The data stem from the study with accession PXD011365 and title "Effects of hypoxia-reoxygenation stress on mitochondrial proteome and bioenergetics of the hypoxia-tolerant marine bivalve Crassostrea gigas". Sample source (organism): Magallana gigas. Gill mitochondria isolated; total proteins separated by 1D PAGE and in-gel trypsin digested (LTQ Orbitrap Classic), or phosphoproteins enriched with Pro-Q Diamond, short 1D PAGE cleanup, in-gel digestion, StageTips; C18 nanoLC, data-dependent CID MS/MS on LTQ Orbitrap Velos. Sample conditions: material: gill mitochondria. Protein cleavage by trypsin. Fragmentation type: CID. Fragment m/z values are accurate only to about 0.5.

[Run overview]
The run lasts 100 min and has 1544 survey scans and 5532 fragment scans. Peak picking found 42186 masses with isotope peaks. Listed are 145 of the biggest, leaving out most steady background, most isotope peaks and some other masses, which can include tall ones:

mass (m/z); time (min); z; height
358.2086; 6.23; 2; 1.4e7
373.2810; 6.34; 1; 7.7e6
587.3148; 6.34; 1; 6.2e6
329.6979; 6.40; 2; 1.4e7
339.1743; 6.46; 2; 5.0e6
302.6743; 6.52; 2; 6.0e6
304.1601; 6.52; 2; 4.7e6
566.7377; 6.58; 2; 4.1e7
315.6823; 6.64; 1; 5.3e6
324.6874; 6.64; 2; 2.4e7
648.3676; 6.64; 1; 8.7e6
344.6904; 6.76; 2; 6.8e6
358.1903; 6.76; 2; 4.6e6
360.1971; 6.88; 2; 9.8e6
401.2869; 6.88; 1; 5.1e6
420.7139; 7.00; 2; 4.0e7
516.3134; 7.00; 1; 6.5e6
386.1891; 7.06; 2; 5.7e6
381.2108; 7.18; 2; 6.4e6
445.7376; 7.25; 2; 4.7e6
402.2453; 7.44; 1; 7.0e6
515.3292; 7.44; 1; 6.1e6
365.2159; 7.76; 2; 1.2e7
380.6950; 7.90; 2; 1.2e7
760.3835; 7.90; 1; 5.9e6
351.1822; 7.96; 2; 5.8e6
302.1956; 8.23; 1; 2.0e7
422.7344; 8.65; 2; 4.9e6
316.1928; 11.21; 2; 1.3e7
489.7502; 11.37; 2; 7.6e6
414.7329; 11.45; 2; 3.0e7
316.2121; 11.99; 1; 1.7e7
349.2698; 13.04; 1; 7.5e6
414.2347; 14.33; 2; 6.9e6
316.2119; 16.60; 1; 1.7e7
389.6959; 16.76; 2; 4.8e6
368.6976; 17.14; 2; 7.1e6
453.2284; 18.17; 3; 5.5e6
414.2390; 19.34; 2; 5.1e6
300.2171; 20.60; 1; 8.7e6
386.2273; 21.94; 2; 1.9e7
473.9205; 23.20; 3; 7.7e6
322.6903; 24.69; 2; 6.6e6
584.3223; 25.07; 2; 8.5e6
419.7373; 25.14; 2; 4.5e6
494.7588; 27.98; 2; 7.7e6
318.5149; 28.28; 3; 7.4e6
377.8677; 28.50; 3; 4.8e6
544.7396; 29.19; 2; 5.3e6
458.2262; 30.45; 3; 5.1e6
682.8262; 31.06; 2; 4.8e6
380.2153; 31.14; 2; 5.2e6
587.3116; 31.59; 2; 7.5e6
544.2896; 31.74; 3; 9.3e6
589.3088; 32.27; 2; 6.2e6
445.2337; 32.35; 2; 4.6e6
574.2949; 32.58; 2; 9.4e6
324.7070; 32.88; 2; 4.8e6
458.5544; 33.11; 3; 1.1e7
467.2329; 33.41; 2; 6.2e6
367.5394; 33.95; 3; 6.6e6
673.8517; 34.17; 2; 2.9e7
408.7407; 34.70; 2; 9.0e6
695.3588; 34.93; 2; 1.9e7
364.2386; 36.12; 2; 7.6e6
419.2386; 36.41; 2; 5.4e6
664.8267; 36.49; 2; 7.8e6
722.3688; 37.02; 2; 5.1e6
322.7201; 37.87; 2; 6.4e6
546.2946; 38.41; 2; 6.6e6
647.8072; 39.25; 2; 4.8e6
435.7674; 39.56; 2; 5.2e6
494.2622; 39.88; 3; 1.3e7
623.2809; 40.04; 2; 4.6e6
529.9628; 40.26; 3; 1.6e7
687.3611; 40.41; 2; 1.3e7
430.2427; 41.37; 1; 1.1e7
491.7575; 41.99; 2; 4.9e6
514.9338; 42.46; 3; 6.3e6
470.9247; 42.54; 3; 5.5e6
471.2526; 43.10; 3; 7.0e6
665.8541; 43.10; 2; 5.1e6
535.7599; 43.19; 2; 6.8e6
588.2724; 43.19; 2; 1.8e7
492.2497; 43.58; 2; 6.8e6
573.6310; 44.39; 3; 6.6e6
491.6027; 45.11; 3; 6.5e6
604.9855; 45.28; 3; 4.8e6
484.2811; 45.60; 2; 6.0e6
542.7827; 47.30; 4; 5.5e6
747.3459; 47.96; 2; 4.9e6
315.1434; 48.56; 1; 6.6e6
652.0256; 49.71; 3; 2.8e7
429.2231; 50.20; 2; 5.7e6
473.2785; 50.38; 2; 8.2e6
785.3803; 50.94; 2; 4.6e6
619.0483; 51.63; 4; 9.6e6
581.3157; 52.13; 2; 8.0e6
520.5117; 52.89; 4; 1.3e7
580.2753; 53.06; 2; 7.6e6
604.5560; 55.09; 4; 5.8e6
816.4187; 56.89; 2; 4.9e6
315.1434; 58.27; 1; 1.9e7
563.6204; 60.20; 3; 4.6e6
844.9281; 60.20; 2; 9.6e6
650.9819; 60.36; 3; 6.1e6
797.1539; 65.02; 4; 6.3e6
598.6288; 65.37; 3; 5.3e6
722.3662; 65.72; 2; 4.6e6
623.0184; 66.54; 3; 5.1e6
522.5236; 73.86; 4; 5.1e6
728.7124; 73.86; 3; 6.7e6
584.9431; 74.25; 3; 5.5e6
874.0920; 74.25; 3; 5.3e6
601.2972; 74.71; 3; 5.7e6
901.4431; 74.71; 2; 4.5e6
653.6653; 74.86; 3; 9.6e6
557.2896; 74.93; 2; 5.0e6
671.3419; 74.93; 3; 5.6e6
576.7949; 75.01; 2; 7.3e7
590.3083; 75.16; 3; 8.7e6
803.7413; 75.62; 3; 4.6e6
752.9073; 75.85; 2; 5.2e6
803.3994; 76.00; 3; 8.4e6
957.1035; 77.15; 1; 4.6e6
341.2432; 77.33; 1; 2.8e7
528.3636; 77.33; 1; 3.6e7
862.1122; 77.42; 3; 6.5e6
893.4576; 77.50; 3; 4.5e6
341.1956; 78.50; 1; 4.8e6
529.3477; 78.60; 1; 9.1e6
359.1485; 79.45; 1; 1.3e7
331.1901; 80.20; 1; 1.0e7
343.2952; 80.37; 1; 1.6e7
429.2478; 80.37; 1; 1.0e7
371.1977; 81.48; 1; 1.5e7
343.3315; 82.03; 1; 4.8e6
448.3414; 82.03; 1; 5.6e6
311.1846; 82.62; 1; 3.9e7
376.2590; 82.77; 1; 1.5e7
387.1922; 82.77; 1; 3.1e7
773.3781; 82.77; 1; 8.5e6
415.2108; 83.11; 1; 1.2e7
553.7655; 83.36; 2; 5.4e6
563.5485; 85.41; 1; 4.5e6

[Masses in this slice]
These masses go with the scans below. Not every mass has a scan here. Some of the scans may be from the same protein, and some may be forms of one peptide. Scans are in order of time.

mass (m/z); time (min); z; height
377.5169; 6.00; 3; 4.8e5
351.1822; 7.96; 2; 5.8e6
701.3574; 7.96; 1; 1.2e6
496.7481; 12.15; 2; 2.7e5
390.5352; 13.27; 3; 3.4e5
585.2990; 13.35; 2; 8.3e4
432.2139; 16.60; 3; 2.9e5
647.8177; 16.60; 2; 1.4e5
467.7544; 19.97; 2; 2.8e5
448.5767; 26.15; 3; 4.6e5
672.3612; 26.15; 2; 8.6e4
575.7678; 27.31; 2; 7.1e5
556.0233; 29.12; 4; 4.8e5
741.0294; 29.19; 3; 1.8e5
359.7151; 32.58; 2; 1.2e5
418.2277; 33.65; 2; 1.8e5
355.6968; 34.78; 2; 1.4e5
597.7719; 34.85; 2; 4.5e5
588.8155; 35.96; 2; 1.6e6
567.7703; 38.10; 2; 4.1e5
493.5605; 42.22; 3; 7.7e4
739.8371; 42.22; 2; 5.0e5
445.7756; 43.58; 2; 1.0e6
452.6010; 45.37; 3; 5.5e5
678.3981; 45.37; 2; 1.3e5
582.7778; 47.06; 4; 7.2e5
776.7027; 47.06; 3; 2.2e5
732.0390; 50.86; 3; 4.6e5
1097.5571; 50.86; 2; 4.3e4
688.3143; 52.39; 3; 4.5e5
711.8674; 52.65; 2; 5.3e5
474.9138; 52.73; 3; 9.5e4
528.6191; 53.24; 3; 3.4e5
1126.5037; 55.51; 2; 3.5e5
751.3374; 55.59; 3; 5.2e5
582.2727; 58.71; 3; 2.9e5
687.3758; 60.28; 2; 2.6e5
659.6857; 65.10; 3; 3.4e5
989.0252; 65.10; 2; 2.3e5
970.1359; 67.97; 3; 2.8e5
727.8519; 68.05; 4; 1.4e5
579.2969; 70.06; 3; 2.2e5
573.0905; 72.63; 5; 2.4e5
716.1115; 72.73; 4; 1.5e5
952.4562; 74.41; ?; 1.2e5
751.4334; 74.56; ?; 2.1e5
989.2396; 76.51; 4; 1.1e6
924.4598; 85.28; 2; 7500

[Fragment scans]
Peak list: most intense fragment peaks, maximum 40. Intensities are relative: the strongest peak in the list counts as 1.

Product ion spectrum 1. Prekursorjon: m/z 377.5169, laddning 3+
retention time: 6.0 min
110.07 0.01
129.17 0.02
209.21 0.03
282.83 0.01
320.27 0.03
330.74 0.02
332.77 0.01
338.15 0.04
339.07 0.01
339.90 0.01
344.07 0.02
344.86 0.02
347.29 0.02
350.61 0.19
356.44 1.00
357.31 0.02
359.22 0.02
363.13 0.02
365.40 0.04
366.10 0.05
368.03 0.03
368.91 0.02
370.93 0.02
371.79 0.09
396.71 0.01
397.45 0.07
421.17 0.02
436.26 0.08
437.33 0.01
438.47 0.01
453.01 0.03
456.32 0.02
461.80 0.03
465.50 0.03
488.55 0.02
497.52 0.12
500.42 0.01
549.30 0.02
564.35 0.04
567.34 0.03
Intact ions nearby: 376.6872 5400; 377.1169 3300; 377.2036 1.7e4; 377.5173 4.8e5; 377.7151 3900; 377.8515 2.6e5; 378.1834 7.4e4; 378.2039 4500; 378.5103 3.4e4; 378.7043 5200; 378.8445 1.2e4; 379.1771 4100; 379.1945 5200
Candidate: HAETQKNM[+15.9949]R (99%)
From: Paramyosin (CGI_10025110, K1R1B3, Magallana gigas)
Ions assigned:
209.21: b2
320.27: b3-H2O
338.15: b3
371.79: p-H2O+++
397.45: y6++
436.26: y3
437.33: y3 iso1
461.80: y7++
497.52: y8++
564.35: y4
567.34: b5

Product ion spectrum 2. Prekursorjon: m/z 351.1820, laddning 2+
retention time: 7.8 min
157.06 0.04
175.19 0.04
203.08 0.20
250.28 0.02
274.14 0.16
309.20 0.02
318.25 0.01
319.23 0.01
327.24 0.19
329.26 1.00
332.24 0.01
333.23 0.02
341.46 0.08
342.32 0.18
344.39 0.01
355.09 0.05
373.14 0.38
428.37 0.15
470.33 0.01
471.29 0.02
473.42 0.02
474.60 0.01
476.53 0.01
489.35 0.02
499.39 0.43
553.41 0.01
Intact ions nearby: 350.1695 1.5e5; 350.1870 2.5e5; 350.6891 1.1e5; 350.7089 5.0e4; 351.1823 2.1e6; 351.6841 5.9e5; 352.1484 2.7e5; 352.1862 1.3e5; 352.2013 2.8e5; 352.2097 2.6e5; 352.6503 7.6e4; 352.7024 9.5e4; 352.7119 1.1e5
Candidate: SDAVPGR (99%)
From: Cytochrome c oxidase subunit 2 (COX2, A0A0G2R561, Magallana gigas)
Ions assigned:
157.06: y1-H2O
203.08: b2
274.14: b3
329.26: y3
342.32: p-H2O++
355.09: b4-H2O
373.14: b4
428.37: y4
470.33: b5
499.39: y5

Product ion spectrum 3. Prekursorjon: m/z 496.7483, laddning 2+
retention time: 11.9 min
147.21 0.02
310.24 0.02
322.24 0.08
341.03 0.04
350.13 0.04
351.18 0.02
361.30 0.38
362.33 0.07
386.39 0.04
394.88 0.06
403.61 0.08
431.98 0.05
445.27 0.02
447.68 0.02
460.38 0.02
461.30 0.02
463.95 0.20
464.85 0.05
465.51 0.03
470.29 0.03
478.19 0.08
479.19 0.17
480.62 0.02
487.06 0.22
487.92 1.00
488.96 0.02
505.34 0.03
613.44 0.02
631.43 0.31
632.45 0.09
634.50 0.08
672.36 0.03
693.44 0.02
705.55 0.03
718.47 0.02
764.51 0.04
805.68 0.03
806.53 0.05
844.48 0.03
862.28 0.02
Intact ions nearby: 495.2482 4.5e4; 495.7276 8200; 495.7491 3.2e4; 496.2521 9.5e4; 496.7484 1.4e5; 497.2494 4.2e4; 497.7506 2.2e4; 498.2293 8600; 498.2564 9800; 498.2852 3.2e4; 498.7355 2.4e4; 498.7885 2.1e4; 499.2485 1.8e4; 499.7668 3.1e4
Candidate: ADTAEGSLTK (99%)
From: Paramyosin (CGI_10025110, K1R1B3, Magallana gigas)
Ions assigned:
147.21: y1
361.30: y3
362.33: y3 iso1
460.38: a5
470.29: b5-H2O
487.92: p-H2O++
505.34: y5
634.50: y6
705.55: y7
806.53: y8

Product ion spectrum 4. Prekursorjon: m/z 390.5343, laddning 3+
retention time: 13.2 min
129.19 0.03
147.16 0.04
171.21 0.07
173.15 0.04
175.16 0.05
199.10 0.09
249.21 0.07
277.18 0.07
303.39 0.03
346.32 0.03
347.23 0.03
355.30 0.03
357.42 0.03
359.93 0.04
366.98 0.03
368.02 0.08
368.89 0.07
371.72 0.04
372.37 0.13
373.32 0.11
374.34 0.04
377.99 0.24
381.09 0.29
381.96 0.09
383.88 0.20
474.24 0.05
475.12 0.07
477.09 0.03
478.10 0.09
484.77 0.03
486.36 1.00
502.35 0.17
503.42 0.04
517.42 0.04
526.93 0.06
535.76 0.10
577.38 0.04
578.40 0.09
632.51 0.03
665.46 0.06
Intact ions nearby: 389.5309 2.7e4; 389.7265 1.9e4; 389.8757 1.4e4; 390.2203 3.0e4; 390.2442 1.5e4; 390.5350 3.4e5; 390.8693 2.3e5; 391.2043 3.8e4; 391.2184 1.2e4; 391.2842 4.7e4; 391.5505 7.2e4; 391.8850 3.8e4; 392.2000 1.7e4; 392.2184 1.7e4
Candidate: VVSDVTAAHDR (85%) / something else (15%)
From: Ras GTPase-activating-like protein IQGAP1 (A0A8W8HS48, Magallana gigas)
Ions assigned:
171.21: a2
175.16: y1
199.10: b2
372.37: b8++
486.36: y9++
535.76: y10++

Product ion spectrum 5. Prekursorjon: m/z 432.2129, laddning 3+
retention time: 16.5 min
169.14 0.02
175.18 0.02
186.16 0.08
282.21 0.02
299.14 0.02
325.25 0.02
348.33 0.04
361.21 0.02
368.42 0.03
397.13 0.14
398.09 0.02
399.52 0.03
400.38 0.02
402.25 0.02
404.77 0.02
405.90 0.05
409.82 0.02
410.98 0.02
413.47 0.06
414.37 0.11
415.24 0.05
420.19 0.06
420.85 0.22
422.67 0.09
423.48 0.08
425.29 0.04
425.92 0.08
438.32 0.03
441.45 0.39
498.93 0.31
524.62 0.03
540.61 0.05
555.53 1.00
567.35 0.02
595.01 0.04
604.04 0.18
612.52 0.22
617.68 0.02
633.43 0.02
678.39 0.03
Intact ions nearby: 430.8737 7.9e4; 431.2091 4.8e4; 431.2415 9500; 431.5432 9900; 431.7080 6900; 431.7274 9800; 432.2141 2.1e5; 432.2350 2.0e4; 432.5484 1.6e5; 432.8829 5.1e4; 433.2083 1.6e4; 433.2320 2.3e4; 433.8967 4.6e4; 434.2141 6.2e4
Candidate: ANLDADKEYQK (99%)
From: Ras GTPase-activating-like protein IQGAP1 (A0A8W8HS48, Magallana gigas)
Ions assigned:
186.16: b2
299.14: b3
348.33: y5++
405.90: y6++
414.37: b4
438.32: y3
441.45: y7++
498.93: y8++
555.53: y9++
567.35: y4
612.52: y10++

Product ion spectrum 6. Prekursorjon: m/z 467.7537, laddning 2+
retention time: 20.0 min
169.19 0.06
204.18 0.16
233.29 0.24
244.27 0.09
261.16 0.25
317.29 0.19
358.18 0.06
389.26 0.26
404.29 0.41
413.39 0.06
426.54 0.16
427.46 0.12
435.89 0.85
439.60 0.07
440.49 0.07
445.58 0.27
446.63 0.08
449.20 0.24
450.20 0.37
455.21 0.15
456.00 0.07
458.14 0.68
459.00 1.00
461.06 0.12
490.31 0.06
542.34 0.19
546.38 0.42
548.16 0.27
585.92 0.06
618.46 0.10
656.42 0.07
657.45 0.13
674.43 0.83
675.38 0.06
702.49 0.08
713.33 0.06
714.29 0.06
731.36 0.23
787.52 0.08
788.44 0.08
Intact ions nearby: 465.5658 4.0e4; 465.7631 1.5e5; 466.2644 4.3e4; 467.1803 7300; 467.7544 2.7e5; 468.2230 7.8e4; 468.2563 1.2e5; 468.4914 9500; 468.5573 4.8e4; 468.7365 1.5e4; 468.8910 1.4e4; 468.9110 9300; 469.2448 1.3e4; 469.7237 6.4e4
Candidate: M[+15.9949]LQTQLGK (99%)
From: Ras GTPase-activating-like protein IQGAP1 (A0A8W8HS48, Magallana gigas)
Ions assigned:
204.18: y2
233.29: a2
261.16: b2
317.29: y3
389.26: b3
459.00: p-H2O++
490.31: b4
546.38: y5
618.46: b5
656.42: y6-H2O
657.45: y6-NH3
674.43: y6
675.38: y6 iso1
713.33: b6-H2O
731.36: b6
787.52: y7
788.44: b7

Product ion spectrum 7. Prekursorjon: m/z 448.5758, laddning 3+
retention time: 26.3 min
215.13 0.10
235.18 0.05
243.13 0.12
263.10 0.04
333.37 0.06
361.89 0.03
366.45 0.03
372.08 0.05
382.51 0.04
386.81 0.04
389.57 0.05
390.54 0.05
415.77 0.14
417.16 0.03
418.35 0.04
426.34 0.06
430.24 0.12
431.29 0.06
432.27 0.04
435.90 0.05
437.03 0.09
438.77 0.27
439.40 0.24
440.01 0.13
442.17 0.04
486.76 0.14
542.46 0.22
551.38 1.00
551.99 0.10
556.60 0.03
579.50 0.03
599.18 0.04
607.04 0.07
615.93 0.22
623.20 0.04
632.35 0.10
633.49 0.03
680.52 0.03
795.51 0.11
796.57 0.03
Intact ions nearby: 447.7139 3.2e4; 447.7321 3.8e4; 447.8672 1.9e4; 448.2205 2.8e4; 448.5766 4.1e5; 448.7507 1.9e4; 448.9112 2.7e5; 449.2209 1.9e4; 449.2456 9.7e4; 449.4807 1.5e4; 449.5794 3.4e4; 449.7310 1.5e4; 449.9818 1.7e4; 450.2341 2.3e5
Candidate: LEEAEAQALKGGK (90%)
From: Paramyosin (CGI_10025110, K1R1B3, Magallana gigas)
Ions assigned:
215.13: a2
243.13: b2
372.08: b3
486.76: y10++
542.46: b10++ or y11-H2O++
551.38: y11++
615.93: y12++

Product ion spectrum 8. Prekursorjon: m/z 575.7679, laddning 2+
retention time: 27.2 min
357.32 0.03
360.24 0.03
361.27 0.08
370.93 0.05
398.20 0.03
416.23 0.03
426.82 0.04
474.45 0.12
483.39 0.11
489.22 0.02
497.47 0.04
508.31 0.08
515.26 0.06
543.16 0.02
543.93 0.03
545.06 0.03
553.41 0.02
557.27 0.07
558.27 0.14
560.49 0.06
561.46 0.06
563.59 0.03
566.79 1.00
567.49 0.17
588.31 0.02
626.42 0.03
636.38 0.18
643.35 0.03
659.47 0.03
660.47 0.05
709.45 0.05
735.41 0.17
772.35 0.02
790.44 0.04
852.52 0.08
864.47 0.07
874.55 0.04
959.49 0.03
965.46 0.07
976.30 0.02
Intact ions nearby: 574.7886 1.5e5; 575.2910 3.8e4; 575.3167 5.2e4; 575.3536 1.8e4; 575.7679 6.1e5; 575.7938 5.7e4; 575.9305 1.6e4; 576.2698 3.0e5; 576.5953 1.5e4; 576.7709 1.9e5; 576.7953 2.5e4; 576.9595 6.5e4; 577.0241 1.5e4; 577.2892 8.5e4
Candidate: ANTEVQM[+15.9949]WR (99%)
From: Paramyosin (CGI_10025110, K1R1B3, Magallana gigas)
Ions assigned:
361.27: y2
398.20: b4-H2O
416.23: b4
474.45: y7-H2O++
483.39: y7++
508.31: y3
515.26: b5
566.79: p-H2O++
626.42: b6-NH3
636.38: y4
643.35: b6
735.41: y5
772.35: b7-H2O
790.44: b7
864.47: y6
959.49: b8-NH3
965.46: y7

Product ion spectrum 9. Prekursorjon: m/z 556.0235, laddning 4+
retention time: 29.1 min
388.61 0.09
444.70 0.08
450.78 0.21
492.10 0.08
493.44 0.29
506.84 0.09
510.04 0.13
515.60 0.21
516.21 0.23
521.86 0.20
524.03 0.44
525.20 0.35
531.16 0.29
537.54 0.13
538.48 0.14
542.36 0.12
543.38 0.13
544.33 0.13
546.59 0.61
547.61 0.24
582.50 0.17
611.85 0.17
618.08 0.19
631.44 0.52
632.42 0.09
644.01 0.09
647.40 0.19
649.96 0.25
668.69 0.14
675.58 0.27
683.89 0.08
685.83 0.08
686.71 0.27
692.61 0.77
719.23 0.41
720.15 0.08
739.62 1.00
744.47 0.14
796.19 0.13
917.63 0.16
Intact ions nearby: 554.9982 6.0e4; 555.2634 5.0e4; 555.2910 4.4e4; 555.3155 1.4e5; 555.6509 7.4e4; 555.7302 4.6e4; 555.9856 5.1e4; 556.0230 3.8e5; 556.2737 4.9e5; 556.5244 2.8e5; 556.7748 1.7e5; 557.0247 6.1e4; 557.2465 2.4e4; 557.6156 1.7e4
Candidate: KKQTDTANEM[+15.9949]ADQIDQLQK (99%)
From: Paramyosin (CGI_10025110, K1R1B3, Magallana gigas)
Ions assigned:
450.78: b12+++
516.21: y4
531.16: b14+++
582.50: b10++
618.08: b11++
631.44: y5
632.42: y5 iso1
675.58: b12++
692.61: b18+++
739.62: b13++
744.47: y6
796.19: b14++
917.63: b16++

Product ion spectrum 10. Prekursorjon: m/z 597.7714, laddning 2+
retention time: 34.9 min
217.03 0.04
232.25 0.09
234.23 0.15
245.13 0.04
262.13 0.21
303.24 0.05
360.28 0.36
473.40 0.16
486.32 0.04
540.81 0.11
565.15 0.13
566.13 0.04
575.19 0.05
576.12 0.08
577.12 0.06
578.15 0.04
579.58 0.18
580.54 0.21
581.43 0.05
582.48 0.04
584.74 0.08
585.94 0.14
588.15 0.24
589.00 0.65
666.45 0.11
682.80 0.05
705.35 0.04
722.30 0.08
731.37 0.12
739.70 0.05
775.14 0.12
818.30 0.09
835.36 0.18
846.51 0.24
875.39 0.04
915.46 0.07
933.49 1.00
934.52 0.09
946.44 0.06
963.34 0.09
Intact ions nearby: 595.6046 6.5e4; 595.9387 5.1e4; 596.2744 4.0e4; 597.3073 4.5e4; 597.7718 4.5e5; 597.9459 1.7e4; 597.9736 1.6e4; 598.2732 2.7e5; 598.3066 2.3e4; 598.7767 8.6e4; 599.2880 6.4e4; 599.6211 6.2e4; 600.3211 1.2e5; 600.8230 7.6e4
Candidate: NFSDEEIGAGR (99%)
From: Failed axon connections-like protein (A0A8W8KY14, Magallana gigas)
Ions assigned:
232.25: y2
234.23: a2
245.13: b2-NH3
262.13: b2
303.24: y3
360.28: y4
473.40: y5
540.81: y10++
575.19: b5-H2O
589.00: p-H2O++
705.35: b6-NH3
722.30: b6
731.37: y7
818.30: b7-NH3
835.36: b7
846.51: y8
875.39: b8-NH3
915.46: y9-H2O
933.49: y9
934.52: y9 iso1
946.44: b9-NH3
963.34: b9

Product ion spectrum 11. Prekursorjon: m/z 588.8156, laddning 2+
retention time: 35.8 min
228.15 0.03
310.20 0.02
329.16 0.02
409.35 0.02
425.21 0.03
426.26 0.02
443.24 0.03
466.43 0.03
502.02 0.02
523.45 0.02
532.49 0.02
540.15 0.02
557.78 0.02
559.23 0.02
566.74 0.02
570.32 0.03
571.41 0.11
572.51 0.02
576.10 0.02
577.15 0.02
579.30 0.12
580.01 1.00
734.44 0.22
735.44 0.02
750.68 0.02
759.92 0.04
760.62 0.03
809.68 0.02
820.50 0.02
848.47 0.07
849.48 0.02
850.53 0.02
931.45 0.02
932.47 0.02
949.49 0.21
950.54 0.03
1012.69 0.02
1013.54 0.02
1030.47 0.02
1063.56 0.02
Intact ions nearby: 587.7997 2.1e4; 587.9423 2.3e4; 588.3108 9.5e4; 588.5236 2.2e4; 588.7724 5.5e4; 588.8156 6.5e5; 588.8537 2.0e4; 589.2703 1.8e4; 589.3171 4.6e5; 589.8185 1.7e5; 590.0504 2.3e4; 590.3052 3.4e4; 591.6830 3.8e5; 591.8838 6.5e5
Candidate: INTNPVEVYK (99%)
From: Ras GTPase-activating-like protein IQGAP1 (A0A8W8HS48, Magallana gigas)
Ions assigned:
228.15: b2
310.20: y2
409.35: y3
425.21: b4-H2O
443.24: b4
466.43: y8-H2O++
580.01: p-H2O++
734.44: y6
735.44: y6 iso1
848.47: y7
949.49: y8
950.54: y8 iso1
1030.47: b9

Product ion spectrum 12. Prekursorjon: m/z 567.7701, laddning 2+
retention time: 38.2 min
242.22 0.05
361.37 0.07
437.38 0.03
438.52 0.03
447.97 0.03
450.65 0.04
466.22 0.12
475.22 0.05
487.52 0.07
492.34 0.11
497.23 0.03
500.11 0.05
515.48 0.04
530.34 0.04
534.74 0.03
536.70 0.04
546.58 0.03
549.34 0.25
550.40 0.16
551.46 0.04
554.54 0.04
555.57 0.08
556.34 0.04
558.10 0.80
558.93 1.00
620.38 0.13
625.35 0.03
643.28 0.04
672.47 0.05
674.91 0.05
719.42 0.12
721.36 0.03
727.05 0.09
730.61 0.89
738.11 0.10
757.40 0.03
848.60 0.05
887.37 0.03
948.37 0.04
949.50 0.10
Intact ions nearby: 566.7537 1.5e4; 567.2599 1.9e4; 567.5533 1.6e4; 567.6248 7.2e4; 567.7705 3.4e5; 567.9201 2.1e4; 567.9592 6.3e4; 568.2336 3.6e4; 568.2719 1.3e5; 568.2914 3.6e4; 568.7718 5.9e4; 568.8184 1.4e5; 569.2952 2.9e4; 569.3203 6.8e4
Against scan 8, this peptide measures about 16.00 Da lighter. Shared peaks include that scan's b5, b6 and y2. Shifted by that mass: scan 8's y3 to 492.34, y4 to 620.38, y5 to 719.42, y6 to 848.60, y7 to 949.50.
Candidate: ANTEVQMWR (99%)
From: Paramyosin (CGI_10025110, K1R1B3, Magallana gigas)
Ions assigned:
361.37: y2
466.22: y7-H2O++
492.34: y3
497.23: b5-H2O
515.48: b5
558.93: p-H2O++
620.38: y4
625.35: b6-H2O
643.28: b6
719.42: y5
757.40: b7-NH3
848.60: y6
949.50: y7

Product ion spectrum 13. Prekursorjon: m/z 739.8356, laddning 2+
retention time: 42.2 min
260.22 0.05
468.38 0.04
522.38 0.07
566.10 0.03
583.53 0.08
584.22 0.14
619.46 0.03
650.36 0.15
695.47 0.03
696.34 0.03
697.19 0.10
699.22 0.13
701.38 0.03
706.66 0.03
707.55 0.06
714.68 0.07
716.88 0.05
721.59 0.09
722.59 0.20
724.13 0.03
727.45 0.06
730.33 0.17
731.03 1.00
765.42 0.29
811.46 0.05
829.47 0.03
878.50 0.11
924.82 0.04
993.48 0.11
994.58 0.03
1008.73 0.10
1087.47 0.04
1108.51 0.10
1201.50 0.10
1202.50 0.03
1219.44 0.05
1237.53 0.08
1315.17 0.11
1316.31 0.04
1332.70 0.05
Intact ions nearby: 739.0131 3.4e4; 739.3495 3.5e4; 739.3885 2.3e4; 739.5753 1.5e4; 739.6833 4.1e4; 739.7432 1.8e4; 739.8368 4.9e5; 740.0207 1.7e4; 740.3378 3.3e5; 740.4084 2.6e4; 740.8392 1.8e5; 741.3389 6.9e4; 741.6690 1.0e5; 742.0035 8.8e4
Candidate: QLEDDLDQM[+15.9949]DIK (99%)
From: Ras GTPase-activating-like protein IQGAP1 (A0A8W8HS48, Magallana gigas)
Ions assigned:
260.22: y2
468.38: b4-H2O
522.38: y4
584.22: b5-NH3
619.46: y10++
650.36: y5
731.03: p-H2O++
765.42: y6
811.46: b7-H2O
829.47: b7
878.50: y7
993.48: y8
994.58: y8 iso1
1087.47: b9-NH3
1108.51: y9
1201.50: b10-H2O
1219.44: b10
1237.53: y10

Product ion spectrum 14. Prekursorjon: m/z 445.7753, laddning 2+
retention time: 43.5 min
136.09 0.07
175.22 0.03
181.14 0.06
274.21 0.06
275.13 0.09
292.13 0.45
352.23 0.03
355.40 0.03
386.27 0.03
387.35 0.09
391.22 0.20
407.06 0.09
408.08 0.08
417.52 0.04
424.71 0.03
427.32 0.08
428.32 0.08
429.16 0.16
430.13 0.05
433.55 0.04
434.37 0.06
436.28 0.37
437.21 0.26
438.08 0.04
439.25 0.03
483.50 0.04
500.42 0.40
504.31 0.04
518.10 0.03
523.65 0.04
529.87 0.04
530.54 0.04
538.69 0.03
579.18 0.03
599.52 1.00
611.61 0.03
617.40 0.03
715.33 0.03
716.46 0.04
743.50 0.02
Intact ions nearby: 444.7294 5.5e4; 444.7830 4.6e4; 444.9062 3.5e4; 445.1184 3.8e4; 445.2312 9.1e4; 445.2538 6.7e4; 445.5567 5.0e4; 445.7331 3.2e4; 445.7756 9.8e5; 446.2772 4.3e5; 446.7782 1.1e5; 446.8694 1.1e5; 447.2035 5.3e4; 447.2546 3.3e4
Candidate: YQVLLVR (99%)
From: Ras GTPase-activating-like protein IQGAP1 (A0A8W8HS48, Magallana gigas)
Ions assigned:
175.22: y1
275.13: b2-NH3
292.13: b2
387.35: y3
391.22: b3
436.28: p-H2O++
500.42: y4
504.31: b4
599.52: y5
617.40: b5
716.46: b6

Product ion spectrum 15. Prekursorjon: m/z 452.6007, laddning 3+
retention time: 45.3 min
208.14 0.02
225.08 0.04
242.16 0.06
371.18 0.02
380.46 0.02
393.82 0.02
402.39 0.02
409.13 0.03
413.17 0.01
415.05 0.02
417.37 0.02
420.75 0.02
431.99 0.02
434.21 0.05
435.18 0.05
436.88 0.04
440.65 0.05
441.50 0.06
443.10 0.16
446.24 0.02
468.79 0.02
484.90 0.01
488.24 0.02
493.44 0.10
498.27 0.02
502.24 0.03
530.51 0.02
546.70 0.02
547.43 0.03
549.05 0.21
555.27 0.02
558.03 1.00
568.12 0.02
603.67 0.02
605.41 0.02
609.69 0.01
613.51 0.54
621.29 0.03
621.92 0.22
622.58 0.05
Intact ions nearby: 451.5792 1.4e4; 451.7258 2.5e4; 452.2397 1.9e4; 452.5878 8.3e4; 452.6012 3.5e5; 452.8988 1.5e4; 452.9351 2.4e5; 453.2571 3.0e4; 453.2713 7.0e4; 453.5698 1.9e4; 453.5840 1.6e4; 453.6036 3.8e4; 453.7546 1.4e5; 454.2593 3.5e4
Candidate: LQELIEKLQNK (99%)
From: Paramyosin (CGI_10025110, K1R1B3, Magallana gigas)
Ions assigned:
225.08: b2-NH3
242.16: b2
436.88: y7++
493.44: y8++
502.24: y4
558.03: y9++
621.92: y10++

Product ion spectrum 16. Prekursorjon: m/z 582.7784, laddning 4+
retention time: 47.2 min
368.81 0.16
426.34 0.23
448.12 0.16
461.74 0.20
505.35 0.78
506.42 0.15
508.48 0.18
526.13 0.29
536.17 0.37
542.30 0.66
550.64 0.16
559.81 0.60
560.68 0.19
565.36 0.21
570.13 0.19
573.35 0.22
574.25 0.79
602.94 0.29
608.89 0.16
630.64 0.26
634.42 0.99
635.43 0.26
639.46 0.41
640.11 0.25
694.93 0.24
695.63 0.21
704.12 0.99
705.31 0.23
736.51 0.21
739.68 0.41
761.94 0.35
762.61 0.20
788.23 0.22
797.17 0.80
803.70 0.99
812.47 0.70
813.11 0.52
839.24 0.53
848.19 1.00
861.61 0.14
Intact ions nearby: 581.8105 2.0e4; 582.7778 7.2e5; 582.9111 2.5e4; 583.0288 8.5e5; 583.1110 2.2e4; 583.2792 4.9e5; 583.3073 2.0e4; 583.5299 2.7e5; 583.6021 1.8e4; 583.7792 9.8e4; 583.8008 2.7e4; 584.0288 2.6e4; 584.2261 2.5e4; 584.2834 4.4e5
Candidate: VQHELEDAEERADTAEGSLTK (99%)
From: Paramyosin (CGI_10025110, K1R1B3, Magallana gigas)
Ions assigned:
368.81: b6++
426.34: b7++
505.35: y5
506.42: y5 iso1
508.48: b13+++
542.30: b14+++
608.89: b16+++
634.42: y6
635.43: y6 iso1
639.46: y12++
704.12: y13++
736.51: b6
739.68: y14++
761.94: b13++
797.17: y15++
812.47: b14++
848.19: b15++
861.61: y16++

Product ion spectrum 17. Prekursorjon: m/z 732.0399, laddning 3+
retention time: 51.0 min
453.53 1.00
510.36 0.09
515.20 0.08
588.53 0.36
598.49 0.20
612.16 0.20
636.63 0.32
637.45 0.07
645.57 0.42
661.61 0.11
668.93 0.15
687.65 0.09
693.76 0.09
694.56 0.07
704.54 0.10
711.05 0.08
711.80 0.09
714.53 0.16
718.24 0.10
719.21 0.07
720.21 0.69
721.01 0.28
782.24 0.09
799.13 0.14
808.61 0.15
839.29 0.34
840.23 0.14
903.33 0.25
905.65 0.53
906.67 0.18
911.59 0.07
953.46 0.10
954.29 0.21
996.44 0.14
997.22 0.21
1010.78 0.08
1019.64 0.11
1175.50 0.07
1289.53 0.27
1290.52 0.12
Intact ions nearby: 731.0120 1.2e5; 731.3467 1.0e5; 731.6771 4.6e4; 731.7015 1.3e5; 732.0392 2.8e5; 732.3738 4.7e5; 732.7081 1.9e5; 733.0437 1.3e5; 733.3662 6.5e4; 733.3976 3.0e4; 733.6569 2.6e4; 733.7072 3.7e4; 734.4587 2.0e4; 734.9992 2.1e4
Candidate: HDYVTLM[+15.9949]NNANPPLPVVQR (90%)
From: Ras GTPase-activating-like protein IQGAP1 (A0A8W8HS48, Magallana gigas)
Ions assigned:
453.53: y8++
510.36: y9++
515.20: b4
588.53: b10++
598.49: y5
636.63: b11-H2O++
645.57: b11++
693.76: b12++
799.13: b14++
808.61: y7
905.65: y8
906.67: y8 iso1
1010.78: b18++
1019.64: y9
1175.50: b10
1289.53: b11
1290.52: b11 iso1

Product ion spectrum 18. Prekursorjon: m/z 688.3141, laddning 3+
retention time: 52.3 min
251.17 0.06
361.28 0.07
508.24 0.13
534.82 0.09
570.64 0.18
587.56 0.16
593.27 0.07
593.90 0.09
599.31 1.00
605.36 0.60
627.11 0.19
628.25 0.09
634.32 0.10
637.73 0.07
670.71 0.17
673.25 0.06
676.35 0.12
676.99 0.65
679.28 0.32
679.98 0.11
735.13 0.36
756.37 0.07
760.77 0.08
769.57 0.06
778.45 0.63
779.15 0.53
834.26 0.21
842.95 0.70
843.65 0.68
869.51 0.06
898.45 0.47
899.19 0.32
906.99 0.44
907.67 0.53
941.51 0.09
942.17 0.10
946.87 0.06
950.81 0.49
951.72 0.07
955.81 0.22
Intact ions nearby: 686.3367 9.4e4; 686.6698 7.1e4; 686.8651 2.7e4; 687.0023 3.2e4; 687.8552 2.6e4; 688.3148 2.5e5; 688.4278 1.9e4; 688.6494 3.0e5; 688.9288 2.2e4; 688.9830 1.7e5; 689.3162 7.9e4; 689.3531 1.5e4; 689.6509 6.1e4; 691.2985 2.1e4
Candidate: YSQESTDLAAQLEDAEHR (99%)
From: Paramyosin (CGI_10025110, K1R1B3, Magallana gigas)
Ions assigned:
251.17: b2
361.28: b3-H2O
508.24: b4
534.82: y9++
570.64: y10++
605.36: y16+++
627.11: y11++ or y5
634.32: y17+++
679.28: b6-NH3
735.13: y13++
756.37: y6
769.57: y14-H2O++
778.45: y14++
842.95: y15++
869.51: y7
906.99: y16++
941.51: y17-H2O++
950.81: y17++

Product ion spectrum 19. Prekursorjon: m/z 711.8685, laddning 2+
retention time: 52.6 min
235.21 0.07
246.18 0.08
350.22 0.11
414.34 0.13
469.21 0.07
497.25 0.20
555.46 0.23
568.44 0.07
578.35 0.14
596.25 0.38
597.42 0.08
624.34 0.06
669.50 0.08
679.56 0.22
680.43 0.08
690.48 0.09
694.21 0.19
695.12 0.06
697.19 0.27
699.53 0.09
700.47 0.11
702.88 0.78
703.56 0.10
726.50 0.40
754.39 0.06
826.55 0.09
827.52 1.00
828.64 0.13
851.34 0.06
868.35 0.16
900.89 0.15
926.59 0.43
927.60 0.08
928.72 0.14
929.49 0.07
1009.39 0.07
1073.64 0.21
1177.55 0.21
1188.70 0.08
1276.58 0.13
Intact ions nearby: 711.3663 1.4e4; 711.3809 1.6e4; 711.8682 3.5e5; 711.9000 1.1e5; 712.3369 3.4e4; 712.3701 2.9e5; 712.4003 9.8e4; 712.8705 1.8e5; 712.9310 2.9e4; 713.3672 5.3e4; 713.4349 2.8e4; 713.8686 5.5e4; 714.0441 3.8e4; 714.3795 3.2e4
Candidate: M[+15.9949]SDFVTGNPLVVK (99%)
From: Ras GTPase-activating-like protein IQGAP1 (A0A8W8HS48, Magallana gigas)
Ions assigned:
235.21: b2
246.18: y2
350.22: b3
414.34: y8++
469.21: a4
497.25: b4
555.46: y5
568.44: a5
578.35: b5-H2O
596.25: b5
597.42: b5 iso1
669.50: y6
697.19: b6
702.88: p-H2O++
726.50: y7
754.39: b7
827.52: y8
828.64: y8 iso1
851.34: b8-NH3
868.35: b8
926.59: y9
927.60: y9 iso1
1073.64: y10
1177.55: b11
1188.70: y11
1276.58: b12

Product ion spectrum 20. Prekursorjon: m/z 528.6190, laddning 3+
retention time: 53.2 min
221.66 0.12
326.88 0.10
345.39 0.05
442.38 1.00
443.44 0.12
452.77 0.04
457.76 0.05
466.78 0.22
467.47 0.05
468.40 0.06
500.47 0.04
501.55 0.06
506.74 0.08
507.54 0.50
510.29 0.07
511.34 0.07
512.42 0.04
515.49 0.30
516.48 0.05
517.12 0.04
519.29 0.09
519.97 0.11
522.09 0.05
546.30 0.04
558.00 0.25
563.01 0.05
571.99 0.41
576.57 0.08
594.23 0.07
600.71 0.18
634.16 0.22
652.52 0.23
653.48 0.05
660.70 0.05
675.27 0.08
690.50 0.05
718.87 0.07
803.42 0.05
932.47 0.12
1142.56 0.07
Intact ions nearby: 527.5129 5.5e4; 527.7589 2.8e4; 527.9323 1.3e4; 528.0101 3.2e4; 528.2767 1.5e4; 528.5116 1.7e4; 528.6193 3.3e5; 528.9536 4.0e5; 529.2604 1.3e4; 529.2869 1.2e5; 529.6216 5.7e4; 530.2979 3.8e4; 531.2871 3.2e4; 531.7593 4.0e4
Candidate: M[+15.9949]GLDIEKEPIPGIR (99%)
From: Myosin-VIIa (A0A8W8J1D5, Magallana gigas)
Ions assigned:
221.66: y4++
326.88: y6++
345.39: y3
442.38: y4
443.44: y4 iso1
457.76: b8-H2O++
466.78: b8++
506.74: b9-NH3++ or b9-H2O++
515.49: b9++
519.97: y9++
546.30: b5
563.01: b10-H2O++
571.99: b10++
576.57: y10++
634.16: y11++
652.52: y6
653.48: y6 iso1
675.27: b6
690.50: y12++
718.87: y13++
803.42: b7
932.47: b8
1142.56: b10

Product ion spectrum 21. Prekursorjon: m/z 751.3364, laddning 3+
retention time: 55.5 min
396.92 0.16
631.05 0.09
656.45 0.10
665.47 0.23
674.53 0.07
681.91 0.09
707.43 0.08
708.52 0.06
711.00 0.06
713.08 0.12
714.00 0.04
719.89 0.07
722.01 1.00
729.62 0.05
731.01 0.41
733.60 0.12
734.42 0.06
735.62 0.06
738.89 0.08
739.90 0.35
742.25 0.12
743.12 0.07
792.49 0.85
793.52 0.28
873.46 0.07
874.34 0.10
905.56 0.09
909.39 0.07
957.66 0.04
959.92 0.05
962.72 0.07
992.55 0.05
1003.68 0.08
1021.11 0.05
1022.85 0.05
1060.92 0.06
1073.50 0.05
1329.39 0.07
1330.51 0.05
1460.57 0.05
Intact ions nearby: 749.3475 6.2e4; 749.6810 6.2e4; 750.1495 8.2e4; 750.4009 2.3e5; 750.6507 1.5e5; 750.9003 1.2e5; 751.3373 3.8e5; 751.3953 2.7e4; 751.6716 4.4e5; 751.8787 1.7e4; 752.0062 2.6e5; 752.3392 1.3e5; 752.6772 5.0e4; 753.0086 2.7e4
Candidate: FYSSNSDTEQTSLPDYIER (60%) / something else (40%)
From: Histidine kinase/HSP90-like ATPase domain-containing protein (A0A8W8LXQ1, Magallana gigas), if the peptide is right
Ions assigned:
396.92: y6++
631.05: b11++
665.47: b12-H2O++
674.53: b12++
722.01: b13-H2O++
731.01: b13++
792.49: y6
793.52: y6 iso1
874.34: a8
905.56: y7
909.39: b16-H2O++
992.55: y8
1460.57: b13

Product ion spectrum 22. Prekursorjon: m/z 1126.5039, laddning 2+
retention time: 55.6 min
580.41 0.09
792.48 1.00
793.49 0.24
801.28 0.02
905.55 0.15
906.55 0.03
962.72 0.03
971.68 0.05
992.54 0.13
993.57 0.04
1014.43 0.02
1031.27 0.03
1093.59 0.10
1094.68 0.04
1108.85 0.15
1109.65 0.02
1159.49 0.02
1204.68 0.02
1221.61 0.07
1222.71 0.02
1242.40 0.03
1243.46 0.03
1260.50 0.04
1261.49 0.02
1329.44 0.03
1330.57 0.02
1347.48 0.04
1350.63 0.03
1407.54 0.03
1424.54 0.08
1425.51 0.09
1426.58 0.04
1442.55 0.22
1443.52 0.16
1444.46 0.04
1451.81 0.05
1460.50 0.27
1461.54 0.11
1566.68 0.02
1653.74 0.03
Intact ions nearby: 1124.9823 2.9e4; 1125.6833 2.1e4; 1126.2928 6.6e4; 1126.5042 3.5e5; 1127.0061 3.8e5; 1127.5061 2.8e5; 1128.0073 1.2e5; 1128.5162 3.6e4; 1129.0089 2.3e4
Candidate: FYSSNSDTEQTSLPDYIER (99%)
From: Histidine kinase/HSP90-like ATPase domain-containing protein (A0A8W8LXQ1, Magallana gigas)
Ions assigned:
580.41: y4
792.48: y6
793.49: y6 iso1
801.28: b7
905.55: y7
906.55: y7 iso1
971.68: y17++
992.54: y8
993.57: y8 iso1
1014.43: b9-NH3
1031.27: b9
1093.59: y9
1094.68: y9 iso1
1159.49: b10
1204.68: y10-NH3
1221.61: y10
1222.71: y10 iso1
1242.40: b11-H2O
1243.46: b11-NH3
1260.50: b11
1261.49: b11 iso1
1329.44: b12-H2O
1347.48: b12
1350.63: y11
1442.55: b13-H2O
1443.52: b13-H2O iso1
1451.81: y12
1460.50: b13
1461.54: b13 iso1
1566.68: y13
1653.74: y14

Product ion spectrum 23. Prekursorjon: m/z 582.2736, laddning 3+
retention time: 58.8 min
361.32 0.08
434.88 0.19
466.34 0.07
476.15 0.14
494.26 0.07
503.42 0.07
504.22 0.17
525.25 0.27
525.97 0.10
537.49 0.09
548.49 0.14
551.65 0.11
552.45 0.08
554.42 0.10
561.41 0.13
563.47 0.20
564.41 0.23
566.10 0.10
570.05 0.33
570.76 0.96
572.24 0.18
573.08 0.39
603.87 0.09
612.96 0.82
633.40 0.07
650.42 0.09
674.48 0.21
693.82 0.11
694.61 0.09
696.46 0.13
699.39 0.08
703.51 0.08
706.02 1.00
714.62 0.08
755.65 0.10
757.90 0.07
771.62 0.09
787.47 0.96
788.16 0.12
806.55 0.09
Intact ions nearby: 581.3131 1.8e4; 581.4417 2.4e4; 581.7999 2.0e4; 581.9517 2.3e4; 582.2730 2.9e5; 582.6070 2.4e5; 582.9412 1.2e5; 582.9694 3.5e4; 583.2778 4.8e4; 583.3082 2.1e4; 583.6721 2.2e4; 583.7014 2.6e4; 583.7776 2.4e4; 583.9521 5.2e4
Candidate: GNYWENLPTWHEAK (99%)
From: protein-tyrosine-phosphatase (A0A8W8J6W9, Magallana gigas)
Ions assigned:
434.88: y7++
466.34: y4-H2O
504.22: b4-NH3
548.49: y9++
563.47: y13+++
612.96: y10++
650.42: b5
706.02: y11++
787.47: y12++

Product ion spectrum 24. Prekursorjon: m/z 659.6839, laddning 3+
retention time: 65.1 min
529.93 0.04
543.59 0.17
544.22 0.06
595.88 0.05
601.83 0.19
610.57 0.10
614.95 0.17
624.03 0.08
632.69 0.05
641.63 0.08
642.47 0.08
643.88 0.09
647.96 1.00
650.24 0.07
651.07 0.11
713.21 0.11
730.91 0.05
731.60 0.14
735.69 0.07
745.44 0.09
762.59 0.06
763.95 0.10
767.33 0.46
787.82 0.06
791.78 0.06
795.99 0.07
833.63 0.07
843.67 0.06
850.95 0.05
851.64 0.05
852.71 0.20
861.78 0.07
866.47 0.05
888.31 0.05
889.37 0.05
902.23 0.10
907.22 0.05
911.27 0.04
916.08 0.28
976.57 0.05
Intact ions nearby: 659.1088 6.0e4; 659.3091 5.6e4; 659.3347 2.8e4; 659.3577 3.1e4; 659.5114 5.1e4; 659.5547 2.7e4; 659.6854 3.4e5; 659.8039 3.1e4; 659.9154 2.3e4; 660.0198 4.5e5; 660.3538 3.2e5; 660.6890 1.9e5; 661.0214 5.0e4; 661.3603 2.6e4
Candidate: GVVFDNQQIGSTPQFLVK (90%)
From: Uncharacterized protein (CGI_10017178, K1QFW9, Magallana gigas)
Ions assigned:
614.95: b12-H2O++
731.60: y6
888.31: b8
916.08: b17++
976.57: y9

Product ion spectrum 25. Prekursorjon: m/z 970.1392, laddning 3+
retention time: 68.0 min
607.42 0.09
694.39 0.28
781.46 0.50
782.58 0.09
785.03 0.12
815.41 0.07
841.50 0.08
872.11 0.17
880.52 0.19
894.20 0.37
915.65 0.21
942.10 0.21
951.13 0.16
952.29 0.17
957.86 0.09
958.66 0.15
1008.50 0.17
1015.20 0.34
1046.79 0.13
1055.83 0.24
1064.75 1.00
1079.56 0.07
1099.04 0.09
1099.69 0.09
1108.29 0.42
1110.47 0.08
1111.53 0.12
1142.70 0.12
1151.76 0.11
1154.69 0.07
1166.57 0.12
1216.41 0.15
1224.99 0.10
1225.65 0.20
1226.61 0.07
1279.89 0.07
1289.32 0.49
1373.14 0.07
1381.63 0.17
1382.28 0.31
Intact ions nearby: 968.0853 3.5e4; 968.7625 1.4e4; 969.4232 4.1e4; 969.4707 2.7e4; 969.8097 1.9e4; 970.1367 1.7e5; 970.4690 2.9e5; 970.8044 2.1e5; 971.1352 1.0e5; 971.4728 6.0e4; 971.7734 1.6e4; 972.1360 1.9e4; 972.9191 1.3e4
Candidate: AAESELSEANERVNELSAQVSSFQGQK (90%)
From: Paramyosin (CGI_10025110, K1R1B3, Magallana gigas)
Ions assigned:
607.42: y5
694.39: y6
781.46: y7
782.58: y7 iso1
815.41: b15++
872.11: b16++
880.52: y8
915.65: b17++
942.10: b18-H2O++
951.13: b18++
1008.50: y9
1015.20: b19++
1046.79: y19++
1064.75: b20++
1079.56: y10
1099.04: b21-H2O++
1108.29: b21++
1111.53: y20++
1142.70: b22-H2O++
1151.76: b22++
1154.69: y21++
1166.57: y11
1224.99: b23++
1289.32: b24++
1381.63: b26++

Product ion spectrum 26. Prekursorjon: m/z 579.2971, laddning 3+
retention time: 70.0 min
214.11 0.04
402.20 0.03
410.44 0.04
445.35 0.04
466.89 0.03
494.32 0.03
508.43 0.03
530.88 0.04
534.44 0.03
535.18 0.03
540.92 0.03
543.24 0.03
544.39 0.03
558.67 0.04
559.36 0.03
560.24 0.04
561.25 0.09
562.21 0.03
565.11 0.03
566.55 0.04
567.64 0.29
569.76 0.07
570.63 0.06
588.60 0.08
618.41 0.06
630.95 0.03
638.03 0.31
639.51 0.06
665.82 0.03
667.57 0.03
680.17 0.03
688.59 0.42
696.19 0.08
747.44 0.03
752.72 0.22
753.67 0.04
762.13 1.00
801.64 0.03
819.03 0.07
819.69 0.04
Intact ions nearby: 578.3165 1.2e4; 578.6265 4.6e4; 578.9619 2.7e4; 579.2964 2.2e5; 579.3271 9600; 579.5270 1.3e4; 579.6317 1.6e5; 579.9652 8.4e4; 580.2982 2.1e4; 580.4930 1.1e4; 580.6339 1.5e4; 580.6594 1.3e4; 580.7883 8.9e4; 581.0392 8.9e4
Candidate: VNFTVDQIREIMDR (99%)
From: Uncharacterized protein (CGI_10017178, K1QFW9, Magallana gigas)
Ions assigned:
214.11: b2
466.89: y7++
530.88: y8++
543.24: b5-H2O
561.25: b5
562.21: b5 iso1
638.03: y10++
688.59: y11++
752.72: y12-H2O++
762.13: y12++
819.03: y13++

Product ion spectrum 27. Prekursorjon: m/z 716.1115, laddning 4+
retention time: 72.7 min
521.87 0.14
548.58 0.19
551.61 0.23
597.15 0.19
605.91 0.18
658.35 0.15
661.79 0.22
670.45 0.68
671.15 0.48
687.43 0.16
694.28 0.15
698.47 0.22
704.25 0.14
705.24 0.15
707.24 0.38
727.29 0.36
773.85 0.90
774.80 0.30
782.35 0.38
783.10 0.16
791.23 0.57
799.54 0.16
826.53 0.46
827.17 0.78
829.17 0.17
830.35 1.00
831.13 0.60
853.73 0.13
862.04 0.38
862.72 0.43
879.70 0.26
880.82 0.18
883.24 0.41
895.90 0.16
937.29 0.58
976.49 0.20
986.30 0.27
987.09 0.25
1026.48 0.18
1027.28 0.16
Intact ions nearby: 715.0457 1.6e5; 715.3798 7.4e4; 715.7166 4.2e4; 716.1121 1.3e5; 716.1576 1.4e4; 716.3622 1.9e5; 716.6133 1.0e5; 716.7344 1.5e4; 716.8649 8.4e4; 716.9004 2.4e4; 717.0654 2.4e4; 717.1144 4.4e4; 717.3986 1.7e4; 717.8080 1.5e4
Candidate: SKYSQESTDLAAQLEDAEHRIGALTK (90%)
From: Paramyosin (CGI_10025110, K1R1B3, Magallana gigas)
Ions assigned:
548.58: y10++
605.91: b11++ or y11++
670.45: y12++
705.24: b13++ or b6-H2O
727.29: y13++
791.23: y14++
799.54: y22+++
826.53: y15++ or b15++
862.04: y16++
976.49: y18++
1026.48: b9 or y19++

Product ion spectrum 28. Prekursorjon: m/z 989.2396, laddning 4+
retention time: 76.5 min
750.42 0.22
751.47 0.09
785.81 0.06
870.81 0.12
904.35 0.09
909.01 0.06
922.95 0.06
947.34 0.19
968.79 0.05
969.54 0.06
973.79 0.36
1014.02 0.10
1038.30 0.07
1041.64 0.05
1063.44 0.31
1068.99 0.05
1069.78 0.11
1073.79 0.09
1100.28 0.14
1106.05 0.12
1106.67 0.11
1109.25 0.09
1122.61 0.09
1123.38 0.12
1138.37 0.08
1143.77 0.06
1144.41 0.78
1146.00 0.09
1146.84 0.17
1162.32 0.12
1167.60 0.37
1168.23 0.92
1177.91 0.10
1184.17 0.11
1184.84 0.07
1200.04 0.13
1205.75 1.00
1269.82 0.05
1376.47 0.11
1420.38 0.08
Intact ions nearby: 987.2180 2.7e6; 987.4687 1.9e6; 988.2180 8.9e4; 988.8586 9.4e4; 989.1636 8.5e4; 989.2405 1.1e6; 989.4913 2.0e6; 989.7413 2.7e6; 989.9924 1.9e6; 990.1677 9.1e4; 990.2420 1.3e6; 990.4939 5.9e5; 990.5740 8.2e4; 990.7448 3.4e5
Candidate: IGGILANEM[+15.9949]TVDDAALHAAIIAINEAIDKEDPEETM[+15.9949]K (90%)
From: Ras GTPase-activating-like protein IQGAP1 (A0A8W8HS48, Magallana gigas)
Ions assigned:
750.42: y6
751.47: y6 iso1
870.81: y24+++
909.01: y25+++
947.34: y26+++
1014.02: y28+++
1038.30: y18++
1068.99: b31+++
1073.79: y19++
1106.05: y30+++
1109.25: y20++
1122.61: y9
1146.00: b23++
1167.60: y32+++
1177.91: y21++
1269.82: y23++
1420.38: y26++

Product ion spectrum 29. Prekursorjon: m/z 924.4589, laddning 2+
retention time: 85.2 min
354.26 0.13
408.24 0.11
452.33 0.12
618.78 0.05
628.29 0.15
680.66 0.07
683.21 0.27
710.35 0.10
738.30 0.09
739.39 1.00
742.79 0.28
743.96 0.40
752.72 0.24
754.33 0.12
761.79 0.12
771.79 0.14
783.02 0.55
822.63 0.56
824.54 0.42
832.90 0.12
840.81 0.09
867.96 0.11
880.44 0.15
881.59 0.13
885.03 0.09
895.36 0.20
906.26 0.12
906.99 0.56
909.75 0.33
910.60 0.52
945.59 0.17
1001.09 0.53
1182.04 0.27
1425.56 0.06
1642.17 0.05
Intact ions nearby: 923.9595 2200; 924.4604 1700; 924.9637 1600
Candidate: unknown

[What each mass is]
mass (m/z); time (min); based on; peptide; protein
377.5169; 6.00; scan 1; HAETQKNM[+15.9949]R; Paramyosin (K1R1B3)
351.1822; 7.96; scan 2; SDAVPGR; COX2
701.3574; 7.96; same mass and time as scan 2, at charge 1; SDAVPGR; COX2
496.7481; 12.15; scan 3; ADTAEGSLTK; Paramyosin (K1R1B3)
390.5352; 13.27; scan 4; VVSDVTAAHDR; Ras GTPase-activating-like protein IQGAP1 (A0A8W8HS48)
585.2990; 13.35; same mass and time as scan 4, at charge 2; VVSDVTAAHDR; Ras GTPase-activating-like protein IQGAP1 (A0A8W8HS48)
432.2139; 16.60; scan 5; ANLDADKEYQK; Ras GTPase-activating-like protein IQGAP1 (A0A8W8HS48)
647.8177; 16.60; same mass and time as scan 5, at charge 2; ANLDADKEYQK; Ras GTPase-activating-like protein IQGAP1 (A0A8W8HS48)
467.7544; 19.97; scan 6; M[+15.9949]LQTQLGK; Ras GTPase-activating-like protein IQGAP1 (A0A8W8HS48)
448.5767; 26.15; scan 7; LEEAEAQALKGGK; Paramyosin (K1R1B3)
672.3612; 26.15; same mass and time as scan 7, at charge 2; LEEAEAQALKGGK; Paramyosin (K1R1B3)
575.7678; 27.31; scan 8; ANTEVQM[+15.9949]WR; Paramyosin (K1R1B3)
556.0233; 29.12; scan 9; KKQTDTANEM[+15.9949]ADQIDQLQK; Paramyosin (K1R1B3)
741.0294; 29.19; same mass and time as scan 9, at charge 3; KKQTDTANEM[+15.9949]ADQIDQLQK; Paramyosin (K1R1B3)
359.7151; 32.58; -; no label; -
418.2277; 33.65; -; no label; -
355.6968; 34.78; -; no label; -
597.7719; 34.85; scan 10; NFSDEEIGAGR; Failed axon connections-like protein (A0A8W8KY14)
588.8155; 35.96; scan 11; INTNPVEVYK; Ras GTPase-activating-like protein IQGAP1 (A0A8W8HS48)
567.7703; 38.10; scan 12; ANTEVQMWR; Paramyosin (K1R1B3)
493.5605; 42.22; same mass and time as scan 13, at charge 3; QLEDDLDQM[+15.9949]DIK; Ras GTPase-activating-like protein IQGAP1 (A0A8W8HS48)
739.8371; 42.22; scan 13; QLEDDLDQM[+15.9949]DIK; Ras GTPase-activating-like protein IQGAP1 (A0A8W8HS48)
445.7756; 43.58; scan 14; YQVLLVR; Ras GTPase-activating-like protein IQGAP1 (A0A8W8HS48)
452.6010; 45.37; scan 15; LQELIEKLQNK; Paramyosin (K1R1B3)
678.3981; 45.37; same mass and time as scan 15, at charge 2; LQELIEKLQNK; Paramyosin (K1R1B3)
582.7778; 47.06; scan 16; VQHELEDAEERADTAEGSLTK; Paramyosin (K1R1B3)
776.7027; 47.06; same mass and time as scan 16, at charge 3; VQHELEDAEERADTAEGSLTK; Paramyosin (K1R1B3)
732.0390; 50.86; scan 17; HDYVTLM[+15.9949]NNANPPLPVVQR; Ras GTPase-activating-like protein IQGAP1 (A0A8W8HS48)
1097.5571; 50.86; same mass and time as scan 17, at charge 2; HDYVTLM[+15.9949]NNANPPLPVVQR; Ras GTPase-activating-like protein IQGAP1 (A0A8W8HS48)
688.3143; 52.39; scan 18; YSQESTDLAAQLEDAEHR; Paramyosin (K1R1B3)
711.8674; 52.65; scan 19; M[+15.9949]SDFVTGNPLVVK; Ras GTPase-activating-like protein IQGAP1 (A0A8W8HS48)
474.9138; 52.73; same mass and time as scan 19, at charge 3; M[+15.9949]SDFVTGNPLVVK; Ras GTPase-activating-like protein IQGAP1 (A0A8W8HS48)
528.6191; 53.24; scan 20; M[+15.9949]GLDIEKEPIPGIR; Myosin-VIIa (A0A8W8J1D5)
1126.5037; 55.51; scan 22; FYSSNSDTEQTSLPDYIER; Histidine kinase/HSP90-like ATPase domain-containing protein (A0A8W8LXQ1)
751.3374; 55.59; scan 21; FYSSNSDTEQTSLPDYIER (uncertain); Histidine kinase/HSP90-like ATPase domain-containing protein (A0A8W8LXQ1), if the peptide is right
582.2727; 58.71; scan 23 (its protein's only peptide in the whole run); GNYWENLPTWHEAK; protein-tyrosine-phosphatase (A0A8W8J6W9) (rests on one peptide)
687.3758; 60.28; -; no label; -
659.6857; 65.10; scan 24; GVVFDNQQIGSTPQFLVK; Uncharacterized protein (K1QFW9)
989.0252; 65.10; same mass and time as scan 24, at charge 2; GVVFDNQQIGSTPQFLVK; Uncharacterized protein (K1QFW9)
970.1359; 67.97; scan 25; AAESELSEANERVNELSAQVSSFQGQK; Paramyosin (K1R1B3)
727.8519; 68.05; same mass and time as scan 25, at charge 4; AAESELSEANERVNELSAQVSSFQGQK; Paramyosin (K1R1B3)
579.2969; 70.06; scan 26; VNFTVDQIREIMDR; Uncharacterized protein (K1QFW9)
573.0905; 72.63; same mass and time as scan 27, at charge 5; SKYSQESTDLAAQLEDAEHRIGALTK; Paramyosin (K1R1B3)
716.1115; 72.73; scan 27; SKYSQESTDLAAQLEDAEHRIGALTK; Paramyosin (K1R1B3)
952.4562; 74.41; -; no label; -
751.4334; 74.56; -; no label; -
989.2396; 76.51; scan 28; IGGILANEM[+15.9949]TVDDAALHAAIIAINEAIDKEDPEETM[+15.9949]K; Ras GTPase-activating-like protein IQGAP1 (A0A8W8HS48)
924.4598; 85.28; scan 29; no label; -

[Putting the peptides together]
- Scans 1, 3, 7, 8, 9, 12, 15, 16, 18, 25 and 27: 10 peptides of Paramyosin (CGI_10025110, K1R1B3, Magallana gigas). These scans cover residues 211-229, 295-320, 381-389, 440-466, 536-548, 572-580, 603-613 and 638-658 of its 712 residues.
- Scans 4, 5, 6, 11, 13, 14, 17, 19 and 28: 9 peptides of Ras GTPase-activating-like protein IQGAP1 (A0A8W8HS48, Magallana gigas). These scans cover residues 197-233, 376-386, 576-582, 725-735, 850-868, 902-913, 1031-1043, 1077-1086 and 1344-1351 of its 1657 residues.
- Scans 24 and 26: 2 peptides of Uncharacterized protein (CGI_10017178, K1QFW9, Magallana gigas). These scans cover residues 11-24 and 761-778 of its 851 residues.